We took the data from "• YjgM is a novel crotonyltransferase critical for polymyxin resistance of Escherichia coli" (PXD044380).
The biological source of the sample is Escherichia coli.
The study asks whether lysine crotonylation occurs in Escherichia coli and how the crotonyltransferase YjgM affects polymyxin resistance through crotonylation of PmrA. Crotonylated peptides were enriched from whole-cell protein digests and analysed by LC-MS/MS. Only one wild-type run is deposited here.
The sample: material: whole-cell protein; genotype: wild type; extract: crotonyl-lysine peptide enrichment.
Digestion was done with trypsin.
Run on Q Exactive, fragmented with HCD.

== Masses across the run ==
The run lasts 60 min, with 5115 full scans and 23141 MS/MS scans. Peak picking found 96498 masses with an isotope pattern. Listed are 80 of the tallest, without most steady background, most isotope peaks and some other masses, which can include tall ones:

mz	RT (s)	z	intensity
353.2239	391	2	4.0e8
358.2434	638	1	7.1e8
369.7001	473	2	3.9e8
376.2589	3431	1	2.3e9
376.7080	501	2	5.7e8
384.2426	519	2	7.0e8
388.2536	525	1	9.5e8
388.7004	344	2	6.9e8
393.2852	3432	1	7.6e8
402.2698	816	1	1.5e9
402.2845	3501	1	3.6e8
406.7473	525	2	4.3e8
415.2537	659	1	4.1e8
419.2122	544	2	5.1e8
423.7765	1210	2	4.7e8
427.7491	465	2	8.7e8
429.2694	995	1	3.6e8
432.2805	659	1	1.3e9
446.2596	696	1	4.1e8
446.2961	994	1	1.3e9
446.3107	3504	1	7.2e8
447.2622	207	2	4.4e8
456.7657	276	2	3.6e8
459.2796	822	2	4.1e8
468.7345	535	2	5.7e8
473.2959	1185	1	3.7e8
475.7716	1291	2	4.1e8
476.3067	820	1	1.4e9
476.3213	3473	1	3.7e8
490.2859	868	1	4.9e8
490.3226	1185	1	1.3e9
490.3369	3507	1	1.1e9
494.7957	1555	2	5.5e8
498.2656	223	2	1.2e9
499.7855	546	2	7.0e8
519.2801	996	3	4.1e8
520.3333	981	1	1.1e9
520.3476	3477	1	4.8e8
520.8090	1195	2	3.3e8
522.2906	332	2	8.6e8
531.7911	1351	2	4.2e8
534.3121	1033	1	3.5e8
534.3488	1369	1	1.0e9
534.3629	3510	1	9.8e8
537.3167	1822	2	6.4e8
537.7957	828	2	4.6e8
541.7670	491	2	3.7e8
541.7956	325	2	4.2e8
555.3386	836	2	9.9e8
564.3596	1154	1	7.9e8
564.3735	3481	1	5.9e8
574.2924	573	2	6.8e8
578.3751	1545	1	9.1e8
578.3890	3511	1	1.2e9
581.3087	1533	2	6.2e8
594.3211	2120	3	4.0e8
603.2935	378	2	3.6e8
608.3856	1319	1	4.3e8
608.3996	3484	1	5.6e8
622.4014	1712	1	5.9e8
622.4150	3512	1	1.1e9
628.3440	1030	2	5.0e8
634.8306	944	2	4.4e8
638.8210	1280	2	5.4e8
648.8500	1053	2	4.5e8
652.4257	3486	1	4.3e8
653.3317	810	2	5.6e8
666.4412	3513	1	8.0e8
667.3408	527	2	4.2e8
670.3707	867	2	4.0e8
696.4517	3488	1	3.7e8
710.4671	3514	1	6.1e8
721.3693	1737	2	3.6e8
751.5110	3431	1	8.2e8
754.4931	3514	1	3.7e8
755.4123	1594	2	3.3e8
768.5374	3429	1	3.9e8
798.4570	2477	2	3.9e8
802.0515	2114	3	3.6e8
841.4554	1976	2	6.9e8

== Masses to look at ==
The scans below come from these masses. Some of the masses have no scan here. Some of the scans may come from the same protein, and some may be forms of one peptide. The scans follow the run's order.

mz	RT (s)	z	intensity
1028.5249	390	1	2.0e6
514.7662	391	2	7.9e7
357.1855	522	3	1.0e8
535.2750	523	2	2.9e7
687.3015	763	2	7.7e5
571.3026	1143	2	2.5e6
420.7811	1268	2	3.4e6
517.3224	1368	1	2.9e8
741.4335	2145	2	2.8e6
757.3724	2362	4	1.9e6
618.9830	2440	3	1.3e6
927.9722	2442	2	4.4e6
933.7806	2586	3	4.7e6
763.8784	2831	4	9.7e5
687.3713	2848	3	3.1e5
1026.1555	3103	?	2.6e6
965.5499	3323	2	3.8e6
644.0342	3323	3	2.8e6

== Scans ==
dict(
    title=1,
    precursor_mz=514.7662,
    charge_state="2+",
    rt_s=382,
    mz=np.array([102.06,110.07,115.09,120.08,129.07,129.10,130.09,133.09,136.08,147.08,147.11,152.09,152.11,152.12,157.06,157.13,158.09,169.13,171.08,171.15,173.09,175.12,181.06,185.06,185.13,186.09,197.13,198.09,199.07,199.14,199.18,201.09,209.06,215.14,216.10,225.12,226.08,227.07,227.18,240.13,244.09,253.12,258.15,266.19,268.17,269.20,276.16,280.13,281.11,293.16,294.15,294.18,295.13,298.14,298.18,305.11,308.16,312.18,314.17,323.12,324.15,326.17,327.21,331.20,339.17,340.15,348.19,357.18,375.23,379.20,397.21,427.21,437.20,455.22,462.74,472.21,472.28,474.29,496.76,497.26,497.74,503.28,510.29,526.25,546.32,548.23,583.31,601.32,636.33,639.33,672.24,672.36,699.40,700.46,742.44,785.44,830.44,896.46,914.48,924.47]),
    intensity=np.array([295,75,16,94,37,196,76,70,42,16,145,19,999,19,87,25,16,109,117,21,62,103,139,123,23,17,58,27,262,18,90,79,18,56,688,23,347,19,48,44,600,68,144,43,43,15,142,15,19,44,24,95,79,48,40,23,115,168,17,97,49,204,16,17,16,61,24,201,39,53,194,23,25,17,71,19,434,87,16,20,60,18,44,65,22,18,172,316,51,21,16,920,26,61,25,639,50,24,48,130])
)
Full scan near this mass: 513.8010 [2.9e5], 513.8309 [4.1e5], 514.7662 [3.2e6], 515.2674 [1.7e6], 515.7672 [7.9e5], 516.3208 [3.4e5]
Hits:
- NELAEK(cr)EK [very strong]
Matched peaks:
102.06,imm E
129.10,y1-H2O
130.09,y1-NH3
147.11,y1
157.13,internal-LA-CO
173.09,internal-AE-CO
185.13,internal-LA
201.09,internal-AE
216.10,a2
226.08,b2-H2O
227.07,b2-NH3
244.09,b2
258.15,y2-H2O
276.16,y2
298.18,internal-EK(cr)-CO
308.16,internal-EK(cr)-H2O
314.17,internal-ELA
326.17,internal-EK(cr)
339.17,b3-H2O
340.15,b3-NH3
357.18,b3
379.20,internal-AEK(cr)-H2O
397.21,internal-AEK(cr)
437.20,internal-EK(cr)E-H2O
455.22,internal-EK(cr)E
472.28,y3
510.29,internal-LAEK(cr)
526.25,internal-AEK(cr)E
583.31,y4-H2O
601.32,y4
672.36,y5
785.44,y6
914.48,y7

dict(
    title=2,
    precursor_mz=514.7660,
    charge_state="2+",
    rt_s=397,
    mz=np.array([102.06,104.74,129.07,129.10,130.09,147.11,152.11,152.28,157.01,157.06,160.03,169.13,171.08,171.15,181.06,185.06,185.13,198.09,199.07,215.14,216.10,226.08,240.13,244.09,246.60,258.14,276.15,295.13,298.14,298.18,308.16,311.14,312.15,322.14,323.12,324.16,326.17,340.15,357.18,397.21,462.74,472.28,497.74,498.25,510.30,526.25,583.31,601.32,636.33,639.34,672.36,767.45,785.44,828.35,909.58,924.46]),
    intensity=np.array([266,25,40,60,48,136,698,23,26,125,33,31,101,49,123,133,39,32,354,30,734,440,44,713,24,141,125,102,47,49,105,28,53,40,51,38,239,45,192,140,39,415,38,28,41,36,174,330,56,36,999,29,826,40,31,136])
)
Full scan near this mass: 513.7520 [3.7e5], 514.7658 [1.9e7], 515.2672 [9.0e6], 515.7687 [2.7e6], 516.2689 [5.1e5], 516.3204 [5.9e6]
Same precursor as scan 1 and at about the same time. Recurring here: scan 1's b2, b3, y1, y2, y3, y4, y5 and y6.
Hits:
- NELAEK(cr)EK [very strong]
Matched peaks:
102.06,imm E
129.10,y1-H2O
130.09,y1-NH3
147.11,y1
185.13,internal-LA
216.10,a2
226.08,b2-H2O
244.09,b2
258.14,y2-H2O
276.15,y2
298.18,internal-EK(cr)-CO
308.16,internal-EK(cr)-H2O
326.17,internal-EK(cr)
340.15,b3-NH3
357.18,b3
397.21,internal-AEK(cr)
472.28,y3
510.30,internal-LAEK(cr)
583.31,y4-H2O
601.32,y4
672.36,y5
785.44,y6

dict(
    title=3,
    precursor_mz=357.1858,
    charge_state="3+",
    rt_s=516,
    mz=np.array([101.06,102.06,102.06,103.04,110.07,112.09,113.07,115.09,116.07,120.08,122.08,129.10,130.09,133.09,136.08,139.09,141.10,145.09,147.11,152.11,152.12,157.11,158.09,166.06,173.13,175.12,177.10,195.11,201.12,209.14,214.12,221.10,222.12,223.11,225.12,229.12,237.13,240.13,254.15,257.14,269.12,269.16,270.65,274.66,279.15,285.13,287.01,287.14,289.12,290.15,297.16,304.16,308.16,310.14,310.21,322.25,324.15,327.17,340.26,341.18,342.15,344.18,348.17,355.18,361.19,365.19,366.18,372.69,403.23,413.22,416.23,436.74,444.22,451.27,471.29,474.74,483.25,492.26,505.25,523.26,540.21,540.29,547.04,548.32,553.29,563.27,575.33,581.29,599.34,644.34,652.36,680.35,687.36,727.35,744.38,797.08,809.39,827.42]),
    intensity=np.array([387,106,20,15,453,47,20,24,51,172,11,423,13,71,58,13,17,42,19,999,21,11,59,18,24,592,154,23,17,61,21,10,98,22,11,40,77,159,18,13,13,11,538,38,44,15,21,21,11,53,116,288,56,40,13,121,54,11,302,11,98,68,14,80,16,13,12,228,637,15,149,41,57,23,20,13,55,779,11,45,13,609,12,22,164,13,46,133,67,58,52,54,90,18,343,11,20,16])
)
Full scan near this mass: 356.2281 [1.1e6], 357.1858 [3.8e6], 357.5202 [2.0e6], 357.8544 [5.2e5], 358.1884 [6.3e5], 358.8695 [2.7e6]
Hits:
- EK(cr)GFHVER [very strong]
Matched peaks:
102.06,a1
110.07,imm H
112.09,imm R-NH3
120.08,imm F
157.11,y1-H2O
158.09,y1-NH3
175.12,y1
201.12,internal-VE-CO
209.14,internal-HV-CO
229.12,internal-VE
237.13,internal-HV
254.15,internal-K(cr)G
257.14,internal-FH-CO
270.65,y4(2+)
285.13,internal-FH
287.14,y2-NH3
304.16,y2
308.16,b2-H2O
344.18,y5(2+)
348.17,internal-HVE-H2O
365.19,b3-H2O
366.18,internal-HVE
372.69,y6(2+)
403.23,y3
523.26,y4-NH3
540.29,y4
687.36,y5
727.35,y6-NH3
744.38,y6

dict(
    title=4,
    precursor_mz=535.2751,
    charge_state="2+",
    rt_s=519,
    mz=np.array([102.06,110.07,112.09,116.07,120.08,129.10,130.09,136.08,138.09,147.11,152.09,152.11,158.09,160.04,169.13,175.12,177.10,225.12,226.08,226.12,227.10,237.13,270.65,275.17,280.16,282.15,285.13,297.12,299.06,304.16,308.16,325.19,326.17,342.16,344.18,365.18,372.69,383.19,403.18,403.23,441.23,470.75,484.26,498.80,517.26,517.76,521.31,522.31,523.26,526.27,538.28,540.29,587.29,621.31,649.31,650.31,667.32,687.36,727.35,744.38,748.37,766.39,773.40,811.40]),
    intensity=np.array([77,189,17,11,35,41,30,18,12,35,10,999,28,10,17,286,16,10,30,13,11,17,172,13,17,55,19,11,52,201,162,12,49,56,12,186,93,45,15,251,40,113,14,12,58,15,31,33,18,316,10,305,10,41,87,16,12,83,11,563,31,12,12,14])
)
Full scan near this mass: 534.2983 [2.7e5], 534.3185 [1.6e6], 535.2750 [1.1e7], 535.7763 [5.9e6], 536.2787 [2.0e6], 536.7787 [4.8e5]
The same neutral mass as scan 3, at another charge and at about the same time. Recurring here: scan 3's y2, y3, y4, y4(2+), y5, y5(2+), y6 and y6(2+).
Hits:
- EK(cr)GFHVER [very strong]
Matched peaks:
102.06,a1
110.07,imm H
112.09,imm R-NH3
120.08,imm F
158.09,y1-NH3
175.12,y1
237.13,internal-HV
270.65,y4(2+)
285.13,internal-FH
304.16,y2
308.16,b2-H2O
326.17,b2
342.16,internal-GFH
344.18,y5(2+)
365.18,b3-H2O
372.69,y6(2+)
383.19,b3
403.23,y3
441.23,internal-GFHV
470.75,y7(2+)
523.26,y4-NH3
526.27,precursor-H2O(2+)
538.28,internal-K(cr)GFH
540.29,y4
649.31,b5-H2O
667.32,b5
687.36,y5
727.35,y6-NH3
744.38,y6
748.37,b6-H2O
766.39,b6

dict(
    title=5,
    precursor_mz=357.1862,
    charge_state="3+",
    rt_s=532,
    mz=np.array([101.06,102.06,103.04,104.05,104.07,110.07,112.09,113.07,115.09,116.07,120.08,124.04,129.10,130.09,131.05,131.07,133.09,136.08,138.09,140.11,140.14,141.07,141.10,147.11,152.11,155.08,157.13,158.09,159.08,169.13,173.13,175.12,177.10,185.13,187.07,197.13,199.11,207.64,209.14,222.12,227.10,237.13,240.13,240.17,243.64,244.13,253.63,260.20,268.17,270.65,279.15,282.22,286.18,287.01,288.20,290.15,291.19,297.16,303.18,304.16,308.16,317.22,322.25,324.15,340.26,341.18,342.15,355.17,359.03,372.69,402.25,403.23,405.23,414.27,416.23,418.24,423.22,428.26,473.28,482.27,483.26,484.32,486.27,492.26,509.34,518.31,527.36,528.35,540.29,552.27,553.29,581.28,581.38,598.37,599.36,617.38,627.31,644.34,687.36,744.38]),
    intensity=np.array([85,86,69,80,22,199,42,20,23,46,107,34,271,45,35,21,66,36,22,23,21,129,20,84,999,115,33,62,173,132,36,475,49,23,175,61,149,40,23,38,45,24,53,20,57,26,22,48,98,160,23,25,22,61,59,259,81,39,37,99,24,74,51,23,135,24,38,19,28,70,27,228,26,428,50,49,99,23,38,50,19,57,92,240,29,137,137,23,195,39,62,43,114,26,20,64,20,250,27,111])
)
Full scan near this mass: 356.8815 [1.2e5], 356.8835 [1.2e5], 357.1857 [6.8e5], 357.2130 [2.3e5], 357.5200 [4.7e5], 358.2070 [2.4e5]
The same neutral mass as scan 4, in a different charge state and at about the same time. Recurring here: that scan's y1, y2, y3, y4, y4(2+), y5, y6 and y6(2+).
Hits:
- EK(cr)GFHVER [very strong]
Matched peaks:
102.06,a1
110.07,imm H
112.09,imm R-NH3
120.08,imm F
158.09,y1-NH3
175.12,y1
270.65,y4(2+)
304.16,y2
308.16,b2-H2O
372.69,y6(2+)
403.23,y3
540.29,y4
687.36,y5
744.38,y6

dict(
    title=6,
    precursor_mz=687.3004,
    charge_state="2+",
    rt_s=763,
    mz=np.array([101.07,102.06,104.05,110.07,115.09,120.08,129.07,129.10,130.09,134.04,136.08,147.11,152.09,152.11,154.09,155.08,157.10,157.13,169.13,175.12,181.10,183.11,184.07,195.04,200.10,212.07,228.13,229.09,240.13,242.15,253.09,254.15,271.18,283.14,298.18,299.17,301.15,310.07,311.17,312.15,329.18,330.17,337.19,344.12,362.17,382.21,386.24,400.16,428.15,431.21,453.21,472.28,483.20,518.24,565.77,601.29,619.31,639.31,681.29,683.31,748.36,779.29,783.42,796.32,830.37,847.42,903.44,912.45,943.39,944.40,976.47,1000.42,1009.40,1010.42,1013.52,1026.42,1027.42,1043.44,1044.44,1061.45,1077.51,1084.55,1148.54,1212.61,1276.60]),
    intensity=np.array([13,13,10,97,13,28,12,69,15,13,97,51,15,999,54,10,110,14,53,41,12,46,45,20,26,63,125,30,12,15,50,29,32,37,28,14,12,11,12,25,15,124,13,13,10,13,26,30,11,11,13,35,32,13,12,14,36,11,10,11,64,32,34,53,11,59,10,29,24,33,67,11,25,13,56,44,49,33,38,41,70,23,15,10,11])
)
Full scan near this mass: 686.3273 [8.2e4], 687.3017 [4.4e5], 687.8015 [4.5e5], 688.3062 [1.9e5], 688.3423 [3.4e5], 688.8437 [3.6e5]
Hits:
- NNDTVHDFTK(cr)D [strong]
Matched peaks:
110.07,imm H
120.08,imm F
134.04,y1
212.07,b2-NH3
229.09,b2
312.15,y2-H2O
330.17,y2
344.12,b3
428.15,b4-NH3
431.21,y3
681.29,b6
779.29,b7-NH3
796.32,b7
830.37,y6
943.39,b8
1026.42,b9-H2O
1027.42,b9-NH3
1044.44,b9

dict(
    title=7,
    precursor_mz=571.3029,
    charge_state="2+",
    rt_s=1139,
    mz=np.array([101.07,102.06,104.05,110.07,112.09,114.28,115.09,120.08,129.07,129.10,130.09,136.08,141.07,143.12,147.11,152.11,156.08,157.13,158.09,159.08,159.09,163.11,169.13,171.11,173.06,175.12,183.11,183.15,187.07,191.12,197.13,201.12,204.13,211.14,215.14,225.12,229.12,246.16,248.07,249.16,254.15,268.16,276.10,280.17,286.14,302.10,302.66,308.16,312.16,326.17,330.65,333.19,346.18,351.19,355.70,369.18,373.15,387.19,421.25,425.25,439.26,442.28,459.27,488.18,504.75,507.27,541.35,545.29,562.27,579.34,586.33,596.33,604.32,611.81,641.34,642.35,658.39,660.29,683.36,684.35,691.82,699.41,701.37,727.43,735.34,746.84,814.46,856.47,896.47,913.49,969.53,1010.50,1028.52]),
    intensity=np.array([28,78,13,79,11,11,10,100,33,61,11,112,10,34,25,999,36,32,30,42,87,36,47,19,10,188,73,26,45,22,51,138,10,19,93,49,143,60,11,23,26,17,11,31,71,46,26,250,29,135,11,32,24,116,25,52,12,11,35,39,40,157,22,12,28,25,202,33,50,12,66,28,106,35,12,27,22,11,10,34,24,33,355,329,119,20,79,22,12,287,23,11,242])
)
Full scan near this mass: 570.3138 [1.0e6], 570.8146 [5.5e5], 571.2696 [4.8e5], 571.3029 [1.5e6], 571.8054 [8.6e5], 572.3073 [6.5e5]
Hits:
- IDGEWVK(cr)AR [strong]
Matched peaks:
102.06,imm E
112.09,imm R-NH3
158.09,y1-NH3
159.09,imm W
175.12,y1
201.12,a2
229.12,b2
246.16,y2
286.14,b3
302.10,internal-DGE
355.70,y5-NH3(2+)
373.15,internal-GEW
425.25,y3-NH3
442.28,y3
488.18,internal-DGEW
541.35,y4
727.43,y5
856.47,y6
913.49,y7
1010.50,y8-H2O
1028.52,y8

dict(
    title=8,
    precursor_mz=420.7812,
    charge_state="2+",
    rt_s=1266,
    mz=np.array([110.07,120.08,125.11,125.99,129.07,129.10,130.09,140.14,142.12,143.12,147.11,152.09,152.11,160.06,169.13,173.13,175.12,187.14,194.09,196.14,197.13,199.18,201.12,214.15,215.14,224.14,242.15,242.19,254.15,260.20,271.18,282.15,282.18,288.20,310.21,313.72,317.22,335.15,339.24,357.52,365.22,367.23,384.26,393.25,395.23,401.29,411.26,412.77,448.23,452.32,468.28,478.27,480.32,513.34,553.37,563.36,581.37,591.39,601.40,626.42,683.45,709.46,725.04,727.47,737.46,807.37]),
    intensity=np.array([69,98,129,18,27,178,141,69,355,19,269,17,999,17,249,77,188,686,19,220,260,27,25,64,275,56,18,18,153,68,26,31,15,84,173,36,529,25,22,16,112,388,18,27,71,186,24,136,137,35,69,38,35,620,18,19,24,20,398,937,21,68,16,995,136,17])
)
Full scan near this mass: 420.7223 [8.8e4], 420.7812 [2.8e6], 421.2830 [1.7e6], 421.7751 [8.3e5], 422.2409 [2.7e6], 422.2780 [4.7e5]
Hits:
- LTLK(cr)GLK [very strong]
Matched peaks:
129.10,y1-H2O
130.09,y1-NH3
147.11,y1
187.14,a2
197.13,b2-H2O
215.14,b2
242.19,y2-H2O
254.15,internal-K(cr)G
260.20,y2
282.18,b5-H2O(2+)
310.21,b3-H2O
313.72,y5(2+)
317.22,y3
367.23,internal-LK(cr)G
393.25,internal-TLK(cr)-H2O
411.26,internal-TLK(cr)
468.28,internal-TLK(cr)G
480.32,internal-LK(cr)GL
513.34,y4
553.37,a5
563.36,b5-H2O
581.37,b5
626.42,y5
709.46,y6-H2O
727.47,y6

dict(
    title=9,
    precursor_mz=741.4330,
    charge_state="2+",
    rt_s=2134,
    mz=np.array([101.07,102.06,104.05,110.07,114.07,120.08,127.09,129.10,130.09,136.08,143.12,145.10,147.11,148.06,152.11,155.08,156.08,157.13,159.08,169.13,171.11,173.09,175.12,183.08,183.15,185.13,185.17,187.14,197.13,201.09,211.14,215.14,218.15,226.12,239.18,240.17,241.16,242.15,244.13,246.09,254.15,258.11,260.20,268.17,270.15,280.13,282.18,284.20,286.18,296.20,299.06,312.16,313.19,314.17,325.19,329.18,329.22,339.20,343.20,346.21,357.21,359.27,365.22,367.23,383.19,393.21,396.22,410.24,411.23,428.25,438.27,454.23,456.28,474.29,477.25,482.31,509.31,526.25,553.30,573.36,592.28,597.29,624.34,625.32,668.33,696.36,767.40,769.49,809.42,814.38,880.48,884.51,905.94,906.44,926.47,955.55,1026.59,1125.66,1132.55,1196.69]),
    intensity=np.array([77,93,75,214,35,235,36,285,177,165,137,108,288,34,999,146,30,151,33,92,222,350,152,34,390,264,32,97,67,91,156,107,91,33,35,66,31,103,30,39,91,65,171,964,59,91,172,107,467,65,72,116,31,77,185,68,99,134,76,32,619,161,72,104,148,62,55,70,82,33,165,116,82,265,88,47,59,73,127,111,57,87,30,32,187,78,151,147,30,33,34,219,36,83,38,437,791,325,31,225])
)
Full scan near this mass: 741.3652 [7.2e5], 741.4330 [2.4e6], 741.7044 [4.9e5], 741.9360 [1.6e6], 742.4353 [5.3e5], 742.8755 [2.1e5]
Hits:
- ATIAVAADK(cr)VDVLK [strong]
Matched peaks:
129.10,y1-H2O
130.09,y1-NH3
143.12,internal-AV-CO
145.10,a2
147.11,y1
155.08,b2-H2O
157.13,internal-IA-CO
171.11,internal-AV
173.09,b2
185.13,internal-IA
187.14,internal-TI-CO
197.13,internal-TI-H2O
215.14,internal-TI
242.15,internal-AVA
258.11,internal-AAD
260.20,y2
268.17,b3-H2O
284.20,internal-IAV
286.18,b3
296.20,internal-K(cr)V
312.16,internal-DK(cr)
313.19,internal-AVAA
314.17,internal-VDV
329.22,a4
339.20,b4-H2O
357.21,b4
359.27,y3
383.19,internal-ADK(cr)
411.23,internal-DK(cr)V
438.27,b5-H2O
454.23,internal-AADK(cr)
456.28,b5
474.29,y4
509.31,b6-H2O
526.25,internal-DK(cr)VD
553.30,b11-H2O(2+)
573.36,y5
769.49,y6
884.51,y7
955.55,y8
1026.59,y9
1125.66,y10
1196.69,y11

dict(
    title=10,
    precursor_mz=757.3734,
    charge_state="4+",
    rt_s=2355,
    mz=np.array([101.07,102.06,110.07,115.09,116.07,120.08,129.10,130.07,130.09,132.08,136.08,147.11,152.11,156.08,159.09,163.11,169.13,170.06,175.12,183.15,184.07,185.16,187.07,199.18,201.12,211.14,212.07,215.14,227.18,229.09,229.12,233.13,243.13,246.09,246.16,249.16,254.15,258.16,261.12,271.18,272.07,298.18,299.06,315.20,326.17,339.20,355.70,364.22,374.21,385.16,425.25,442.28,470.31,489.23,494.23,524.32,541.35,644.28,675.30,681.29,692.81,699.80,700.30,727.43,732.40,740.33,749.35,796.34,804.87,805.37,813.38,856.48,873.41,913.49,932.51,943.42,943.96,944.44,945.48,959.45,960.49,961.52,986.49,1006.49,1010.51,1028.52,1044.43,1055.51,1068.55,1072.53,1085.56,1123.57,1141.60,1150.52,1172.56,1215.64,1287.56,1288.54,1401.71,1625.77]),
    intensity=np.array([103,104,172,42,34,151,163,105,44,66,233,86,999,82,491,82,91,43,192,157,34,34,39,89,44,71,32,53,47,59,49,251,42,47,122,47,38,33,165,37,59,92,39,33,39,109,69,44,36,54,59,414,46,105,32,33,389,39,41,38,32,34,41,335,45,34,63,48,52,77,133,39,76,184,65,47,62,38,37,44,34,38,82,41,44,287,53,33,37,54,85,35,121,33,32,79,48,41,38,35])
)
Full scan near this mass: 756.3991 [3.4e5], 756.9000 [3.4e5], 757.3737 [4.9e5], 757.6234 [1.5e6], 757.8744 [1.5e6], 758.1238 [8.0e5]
Against scan 7, the neutral mass is about 1884.87 Da heavier. Shared peaks include that scan's y1, y2, y3, y4, y5, y7 and y8.
Hits:
- NNDTVHDFTKDPIQPYIDGEWVK(cr)AR [very strong]
Matched peaks:
101.07,imm Q
102.06,imm E
110.07,imm H
120.08,imm F
136.08,imm Y
159.09,imm W
175.12,y1
183.15,internal-PI-CO
187.07,internal-GE
201.12,internal-TV
211.14,internal-PI
212.07,b2-NH3
229.09,b2
229.12,internal-ID
233.13,internal-PY-CO
246.16,y2
261.12,internal-PY
271.18,y4(2+)
326.17,internal-DPI
339.20,internal-PIQ
355.70,y5-NH3(2+)
364.22,y5(2+)
374.21,internal-PYI
425.25,y3-NH3
442.28,y3
489.23,internal-PYID
524.32,y4-NH3
541.35,y4
644.28,b11(2+)
675.30,internal-PYIDGE
681.29,b6
692.81,b12(2+)
727.43,y5
749.35,b13(2+)
804.87,b14-NH3(2+)
805.37,b14-NH3(2+) isotope
813.38,b14(2+)
913.49,y7
1010.51,y8-H2O
1028.52,y8
1141.60,y9
1150.52,b20(2+)
1287.56,b11
1401.71,y11
1625.77,b14

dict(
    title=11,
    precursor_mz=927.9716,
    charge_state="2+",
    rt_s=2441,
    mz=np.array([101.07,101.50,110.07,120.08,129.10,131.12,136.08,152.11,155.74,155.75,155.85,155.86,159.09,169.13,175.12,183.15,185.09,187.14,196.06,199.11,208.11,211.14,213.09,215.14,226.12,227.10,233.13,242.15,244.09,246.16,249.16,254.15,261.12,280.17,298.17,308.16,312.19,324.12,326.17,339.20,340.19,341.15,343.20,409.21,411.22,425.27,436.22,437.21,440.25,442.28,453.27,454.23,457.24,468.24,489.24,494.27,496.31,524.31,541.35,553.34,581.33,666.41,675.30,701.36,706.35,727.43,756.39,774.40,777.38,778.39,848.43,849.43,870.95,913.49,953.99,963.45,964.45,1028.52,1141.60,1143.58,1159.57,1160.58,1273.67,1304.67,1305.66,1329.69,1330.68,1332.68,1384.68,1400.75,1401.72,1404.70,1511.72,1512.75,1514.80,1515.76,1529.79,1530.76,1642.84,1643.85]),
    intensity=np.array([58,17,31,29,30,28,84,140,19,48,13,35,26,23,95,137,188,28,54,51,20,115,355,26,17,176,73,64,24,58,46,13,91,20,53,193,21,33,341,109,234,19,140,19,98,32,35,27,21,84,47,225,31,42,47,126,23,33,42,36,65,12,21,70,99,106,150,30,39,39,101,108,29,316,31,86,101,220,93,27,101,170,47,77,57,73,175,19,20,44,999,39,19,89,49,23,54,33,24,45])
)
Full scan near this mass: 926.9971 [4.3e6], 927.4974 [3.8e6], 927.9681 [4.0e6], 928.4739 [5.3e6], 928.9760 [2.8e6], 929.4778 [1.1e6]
Relative to scan 7, this peptide measures about 713.34 Da heavier. Recurring here: that scan's y1, y2, y3, y4, y5, y7 and y8.
Hits:
- DPIQPYIDGEWVK(cr)AR [very strong]
Matched peaks:
101.07,imm Q
136.08,imm Y
159.09,imm W
175.12,y1
183.15,internal-PI-CO
185.09,a2
211.14,internal-PI
213.09,b2
226.12,internal-QP
233.13,internal-PY-CO
242.15,internal-IQ
246.16,y2
261.12,internal-PY
298.17,a3
308.16,b3-H2O
326.17,b3
339.20,internal-PIQ
436.22,b4-H2O
437.21,b4-NH3
442.28,y3
454.23,b4
457.24,y7(2+)
489.24,internal-PYID
541.35,y4
675.30,internal-PYIDGE
701.36,y11(2+)
727.43,y5
756.39,y12-H2O(2+)
913.49,y7
1028.52,y8
1141.60,y9
1304.67,y10
1384.68,y11-NH3
1401.72,y11
1512.75,y12-NH3

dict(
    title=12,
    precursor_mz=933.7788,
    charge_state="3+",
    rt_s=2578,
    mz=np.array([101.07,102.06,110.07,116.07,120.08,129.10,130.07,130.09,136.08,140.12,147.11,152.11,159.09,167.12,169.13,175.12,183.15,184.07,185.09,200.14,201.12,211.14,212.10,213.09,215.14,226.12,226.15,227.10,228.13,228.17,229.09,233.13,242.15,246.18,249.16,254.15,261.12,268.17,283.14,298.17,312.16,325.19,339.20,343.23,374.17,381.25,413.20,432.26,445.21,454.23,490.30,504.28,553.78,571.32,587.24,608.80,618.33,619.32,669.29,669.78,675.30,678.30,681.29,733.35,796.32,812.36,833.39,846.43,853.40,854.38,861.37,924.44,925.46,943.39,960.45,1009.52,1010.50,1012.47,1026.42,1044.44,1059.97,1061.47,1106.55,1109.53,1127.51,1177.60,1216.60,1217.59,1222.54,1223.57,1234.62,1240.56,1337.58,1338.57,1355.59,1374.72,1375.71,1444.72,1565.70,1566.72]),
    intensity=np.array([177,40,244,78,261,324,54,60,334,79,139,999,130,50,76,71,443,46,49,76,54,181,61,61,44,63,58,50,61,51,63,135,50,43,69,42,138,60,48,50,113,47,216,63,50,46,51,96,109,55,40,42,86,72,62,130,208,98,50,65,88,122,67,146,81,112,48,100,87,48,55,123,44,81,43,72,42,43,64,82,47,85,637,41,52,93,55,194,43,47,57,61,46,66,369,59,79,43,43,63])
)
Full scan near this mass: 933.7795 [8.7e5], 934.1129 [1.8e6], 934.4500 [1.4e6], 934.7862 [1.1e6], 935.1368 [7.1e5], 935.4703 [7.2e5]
Against scan 6, the neutral mass is about 1425.73 Da heavier. Shared peaks include scan 6's b2, b6, b7, b8 and b9.
Hits:
- NNDTVHDFTK(cr)DPIQPYIDGEWVK [very strong]
Matched peaks:
101.07,imm Q
102.06,imm E
110.07,imm H
120.08,imm F
129.10,y1-H2O
130.09,y1-NH3
136.08,imm Y
147.11,y1
159.09,imm W
183.15,internal-PI-CO
185.09,internal-DP-CO
201.12,internal-TV
211.14,internal-PI
213.09,internal-DP
226.12,internal-QP
228.17,y2-H2O
229.09,b2
233.13,internal-PY-CO
242.15,internal-IQ
246.18,y2
261.12,internal-PY
298.17,internal-TK(cr)
312.16,internal-K(cr)D
339.20,internal-PIQ
413.20,internal-TK(cr)D
432.26,y3
454.23,internal-DPIQ
553.78,y9(2+)
608.80,y10-H2O(2+)
618.33,y5
669.29,b11-H2O(2+)
669.78,b11-NH3(2+)
675.30,internal-PYIDGE
678.30,b11(2+)
681.29,b6
733.35,y6
796.32,b7
846.43,y7
943.39,b8
1026.42,b9-H2O
1044.44,b9
1106.55,y9
1216.60,y10-H2O
1217.59,y10-NH3
1222.54,b10-H2O
1234.62,y10
1240.56,b10
1337.58,b11-H2O
1338.57,b11-NH3
1355.59,b11

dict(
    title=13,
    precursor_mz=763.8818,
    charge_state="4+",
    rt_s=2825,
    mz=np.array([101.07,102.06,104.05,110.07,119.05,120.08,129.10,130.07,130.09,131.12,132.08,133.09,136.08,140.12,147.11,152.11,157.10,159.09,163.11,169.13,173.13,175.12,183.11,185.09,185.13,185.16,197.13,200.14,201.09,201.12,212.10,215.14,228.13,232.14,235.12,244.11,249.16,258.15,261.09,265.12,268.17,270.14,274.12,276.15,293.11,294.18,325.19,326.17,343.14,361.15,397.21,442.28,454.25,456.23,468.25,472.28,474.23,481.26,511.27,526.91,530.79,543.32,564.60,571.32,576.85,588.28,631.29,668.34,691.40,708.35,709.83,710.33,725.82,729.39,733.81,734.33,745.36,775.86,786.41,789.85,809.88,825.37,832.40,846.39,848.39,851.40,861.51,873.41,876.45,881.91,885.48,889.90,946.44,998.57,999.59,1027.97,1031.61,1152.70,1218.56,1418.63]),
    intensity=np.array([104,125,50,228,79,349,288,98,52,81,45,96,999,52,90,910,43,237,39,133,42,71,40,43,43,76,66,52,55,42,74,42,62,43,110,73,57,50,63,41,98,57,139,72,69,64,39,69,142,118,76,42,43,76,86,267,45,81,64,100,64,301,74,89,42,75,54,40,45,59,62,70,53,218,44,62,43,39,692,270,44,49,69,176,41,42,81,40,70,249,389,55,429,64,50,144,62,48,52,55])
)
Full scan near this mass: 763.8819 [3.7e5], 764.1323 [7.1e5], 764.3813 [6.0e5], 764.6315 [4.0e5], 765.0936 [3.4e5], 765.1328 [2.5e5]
Hits:
- IC(cam)SIPHPSYHEEQLAEYIVGWAK(cr)EK [strong]
Matched peaks:
101.07,imm Q
102.06,imm E
110.07,imm H
129.10,y1-H2O
130.09,y1-NH3
136.08,imm Y
147.11,y1
157.10,internal-VG
159.09,imm W
173.13,internal-SI-CO
183.11,internal-SI-H2O
185.09,internal-PS
185.13,internal-LA
201.09,internal-AE
201.12,internal-SI
235.12,internal-PH
244.11,internal-GW
258.15,y2-H2O
265.12,internal-EY-CO
268.17,internal-AK(cr)
274.12,b2
276.15,y2
293.11,internal-EY
326.17,internal-K(cr)E
343.14,b3-H2O
361.15,b3
397.21,internal-AK(cr)E
456.23,b4-H2O
472.28,y3
474.23,b4
511.27,internal-GWAK(cr)
526.91,b13(3+)
543.32,y4
564.60,b14(3+)
588.28,b15(3+)
631.29,b16(3+)
708.35,b6
725.82,b12(2+)
729.39,y5
786.41,y6
789.85,b13(2+)
846.39,b14(2+)
881.91,b15(2+)
885.48,y7
946.44,b16(2+)
998.57,y8
1027.97,b17(2+)

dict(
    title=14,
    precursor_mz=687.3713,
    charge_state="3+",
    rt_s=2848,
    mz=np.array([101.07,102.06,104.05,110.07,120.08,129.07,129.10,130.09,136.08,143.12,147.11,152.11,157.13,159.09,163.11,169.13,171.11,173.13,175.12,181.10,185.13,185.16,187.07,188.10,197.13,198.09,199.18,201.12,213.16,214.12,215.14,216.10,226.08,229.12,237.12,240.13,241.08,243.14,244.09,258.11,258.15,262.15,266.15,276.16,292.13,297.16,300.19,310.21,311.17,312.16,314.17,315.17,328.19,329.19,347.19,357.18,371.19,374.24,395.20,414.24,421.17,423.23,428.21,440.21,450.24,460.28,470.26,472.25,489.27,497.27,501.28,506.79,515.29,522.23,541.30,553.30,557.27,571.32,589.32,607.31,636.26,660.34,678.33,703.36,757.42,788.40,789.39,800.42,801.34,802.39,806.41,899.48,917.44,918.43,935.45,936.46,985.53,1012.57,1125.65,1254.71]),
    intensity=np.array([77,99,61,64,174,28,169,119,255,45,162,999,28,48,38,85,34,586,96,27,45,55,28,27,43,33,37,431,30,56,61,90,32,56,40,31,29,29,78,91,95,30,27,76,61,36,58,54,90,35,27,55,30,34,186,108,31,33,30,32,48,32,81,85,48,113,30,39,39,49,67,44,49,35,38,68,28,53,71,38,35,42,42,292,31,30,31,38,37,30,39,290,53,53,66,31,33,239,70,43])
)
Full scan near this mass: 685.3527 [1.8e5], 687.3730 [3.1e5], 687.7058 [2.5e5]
Hits:
- SLVNTYQEILK(cr)NELAEK [very strong]
Matched peaks:
101.07,imm Q
102.06,imm E
129.10,y1-H2O
130.09,y1-NH3
136.08,imm Y
147.11,y1
157.13,internal-LA-CO
173.13,a2
185.13,internal-LA
185.16,internal-LV-CO
188.10,internal-NT-CO
198.09,internal-NT-H2O
201.12,b2
213.16,internal-LV
214.12,internal-VN
215.14,internal-EI-CO
216.10,internal-NT
226.08,internal-NE-H2O
243.14,internal-EI
244.09,internal-NE
258.11,internal-QE
258.15,y2-H2O
276.16,y2
292.13,internal-YQ
297.16,internal-VNT-H2O
300.19,b3
310.21,internal-LK(cr)
311.17,internal-K(cr)N
314.17,internal-ELA
315.17,internal-VNT
329.19,y3-H2O
347.19,y3
357.18,internal-NEL
371.19,internal-QEI
414.24,b4
421.17,internal-YQE
428.21,internal-NELA
440.21,internal-K(cr)NE
450.24,y7(2+)
460.28,y4
497.27,b5-H2O
506.79,y8(2+)
515.29,b5
553.30,internal-LK(cr)NE
589.32,y5
660.34,b6-H2O
703.36,y6
788.40,b7-H2O
789.39,b7-NH3
806.41,b7
899.48,y7
917.44,b8-H2O
918.43,b8-NH3
935.45,b8
1012.57,y8
1125.65,y9
1254.71,y10

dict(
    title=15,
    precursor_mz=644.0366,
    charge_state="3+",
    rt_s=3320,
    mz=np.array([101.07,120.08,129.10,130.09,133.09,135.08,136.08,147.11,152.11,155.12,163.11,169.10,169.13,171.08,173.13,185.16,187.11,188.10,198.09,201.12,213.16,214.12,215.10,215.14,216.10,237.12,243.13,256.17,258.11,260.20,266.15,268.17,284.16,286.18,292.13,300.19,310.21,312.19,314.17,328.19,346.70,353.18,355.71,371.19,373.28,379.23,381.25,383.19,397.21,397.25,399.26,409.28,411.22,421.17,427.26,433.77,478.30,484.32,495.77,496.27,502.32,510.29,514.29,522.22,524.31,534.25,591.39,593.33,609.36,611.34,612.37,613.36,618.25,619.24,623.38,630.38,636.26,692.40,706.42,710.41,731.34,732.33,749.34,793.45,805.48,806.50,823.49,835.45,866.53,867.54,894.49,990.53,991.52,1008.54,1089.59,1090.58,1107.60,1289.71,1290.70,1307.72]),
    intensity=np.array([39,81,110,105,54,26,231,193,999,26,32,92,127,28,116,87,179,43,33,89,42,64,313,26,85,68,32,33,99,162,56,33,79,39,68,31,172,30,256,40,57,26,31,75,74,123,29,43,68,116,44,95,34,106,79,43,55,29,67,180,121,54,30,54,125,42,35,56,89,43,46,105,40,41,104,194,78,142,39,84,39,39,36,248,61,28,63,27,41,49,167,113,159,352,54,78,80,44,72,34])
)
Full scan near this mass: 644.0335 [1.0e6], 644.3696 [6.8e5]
Hits:
- VDVLK(cr)SLVNTYQEILK [very strong]
Matched peaks:
101.07,imm Q
129.10,y1-H2O
130.09,y1-NH3
136.08,imm Y
147.11,y1
173.13,internal-SL-CO
185.16,internal-VL-CO
187.11,a2
188.10,internal-NT-CO
198.09,internal-NT-H2O
201.12,internal-SL
213.16,internal-VL
214.12,internal-VN
215.10,b2
215.14,internal-EI-CO
216.10,internal-NT
243.13,internal-EI
256.17,internal-K(cr)S-CO
258.11,internal-QE
260.20,y2
266.15,internal-K(cr)S-H2O
284.16,internal-K(cr)S
286.18,a3
292.13,internal-YQ
300.19,internal-SLV
310.21,internal-LK(cr)
312.19,b5(2+)
314.17,b3
328.19,internal-DVL
346.70,b6-H2O(2+)
353.18,internal-QEI-H2O
355.71,b6(2+)
371.19,internal-QEI
373.28,y3
399.26,a4
409.28,internal-VLK(cr)
421.17,internal-YQE
427.26,b4
495.77,y8-H2O(2+)
502.32,y4
510.29,b9-NH3(2+)
522.22,internal-TYQE
524.31,internal-DVLK(cr)
534.25,internal-YQEI
612.37,y5-H2O
613.36,y5-NH3
623.38,b5
630.38,y5
692.40,b6-H2O
710.41,b6
793.45,y6
805.48,b7-H2O
823.49,b7
894.49,y7
990.53,y8-H2O
991.52,y8-NH3
1008.54,y8
1089.59,y9-H2O
1090.58,y9-NH3
1107.60,y9
1289.71,y11-H2O
1290.70,y11-NH3
1307.72,y11

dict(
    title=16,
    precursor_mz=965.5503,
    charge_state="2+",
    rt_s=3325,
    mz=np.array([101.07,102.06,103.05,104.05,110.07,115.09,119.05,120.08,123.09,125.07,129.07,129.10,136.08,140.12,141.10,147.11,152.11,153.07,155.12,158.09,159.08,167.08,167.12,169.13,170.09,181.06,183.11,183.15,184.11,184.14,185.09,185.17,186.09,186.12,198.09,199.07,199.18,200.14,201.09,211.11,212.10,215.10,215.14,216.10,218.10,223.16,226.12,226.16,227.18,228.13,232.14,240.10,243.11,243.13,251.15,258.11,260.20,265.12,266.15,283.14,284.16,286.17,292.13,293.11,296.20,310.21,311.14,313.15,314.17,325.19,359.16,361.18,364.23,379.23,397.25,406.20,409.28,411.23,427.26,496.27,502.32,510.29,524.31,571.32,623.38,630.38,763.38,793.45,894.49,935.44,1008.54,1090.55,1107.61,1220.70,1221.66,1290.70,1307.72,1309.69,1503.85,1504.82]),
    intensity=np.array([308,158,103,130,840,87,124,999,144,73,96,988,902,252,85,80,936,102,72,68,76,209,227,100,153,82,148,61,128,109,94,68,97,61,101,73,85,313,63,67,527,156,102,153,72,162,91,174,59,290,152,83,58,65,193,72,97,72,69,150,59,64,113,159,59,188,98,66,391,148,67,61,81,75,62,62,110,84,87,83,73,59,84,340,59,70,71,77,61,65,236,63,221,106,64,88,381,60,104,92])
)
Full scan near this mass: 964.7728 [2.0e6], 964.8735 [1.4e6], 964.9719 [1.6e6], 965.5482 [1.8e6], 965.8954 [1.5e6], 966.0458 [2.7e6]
The same neutral mass as scan 15, in a different charge state and at about the same time. The peaks in common include that scan's y2, y4, y5, y6, y7, y8, y9 and y11.
Hits:
- VDVLK(cr)SLVNTYQEILK [very strong]
Matched peaks:
101.07,imm Q
102.06,imm E
129.10,y1-H2O
136.08,imm Y
147.11,y1
215.10,b2
260.20,y2
286.17,a3
314.17,b3
379.23,internal-LK(cr)S-H2O
397.25,internal-LK(cr)S
409.28,internal-VLK(cr)
427.26,b4
502.32,y4
510.29,b9-NH3(2+)
524.31,internal-DVLK(cr)
623.38,b5
630.38,y5
793.45,y6
894.49,y7
1008.54,y8
1107.61,y9
1220.70,y10
1290.70,y11-NH3
1307.72,y11
1503.85,y12

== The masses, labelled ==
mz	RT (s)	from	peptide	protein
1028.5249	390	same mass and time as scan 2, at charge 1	NELAEK(cr)EK	pepD
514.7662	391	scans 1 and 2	NELAEK(cr)EK	pepD
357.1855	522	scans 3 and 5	EK(cr)GFHVER	pepD
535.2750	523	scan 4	EK(cr)GFHVER	pepD
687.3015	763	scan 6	NNDTVHDFTK(cr)D	pepD
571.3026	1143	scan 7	IDGEWVK(cr)AR	pepD
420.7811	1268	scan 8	LTLK(cr)GLK	pepD
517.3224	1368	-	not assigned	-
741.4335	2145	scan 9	ATIAVAADK(cr)VDVLK	pepD
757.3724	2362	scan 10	NNDTVHDFTKDPIQPYIDGEWVK(cr)AR	pepD
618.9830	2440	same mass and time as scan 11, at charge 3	DPIQPYIDGEWVK(cr)AR	pepD
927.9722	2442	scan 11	DPIQPYIDGEWVK(cr)AR	pepD
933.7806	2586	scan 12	NNDTVHDFTK(cr)DPIQPYIDGEWVK	pepD
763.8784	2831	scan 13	IC(cam)SIPHPSYHEEQLAEYIVGWAK(cr)EK	pepD
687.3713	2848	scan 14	SLVNTYQEILK(cr)NELAEK	pepD
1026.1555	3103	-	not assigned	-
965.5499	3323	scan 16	VDVLK(cr)SLVNTYQEILK	pepD
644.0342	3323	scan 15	VDVLK(cr)SLVNTYQEILK	pepD

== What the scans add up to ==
- Scans 1, 2, 3, 4, 5, 6, 7, 8, 9, 10, 11, 12, 13, 14, 15 and 16: 12 peptides of Cytosol non-specific dipeptidase (pepD, P15288). These scans cover residues 19-49, 84-108, 206-212 and 264-296 of its 485 residues.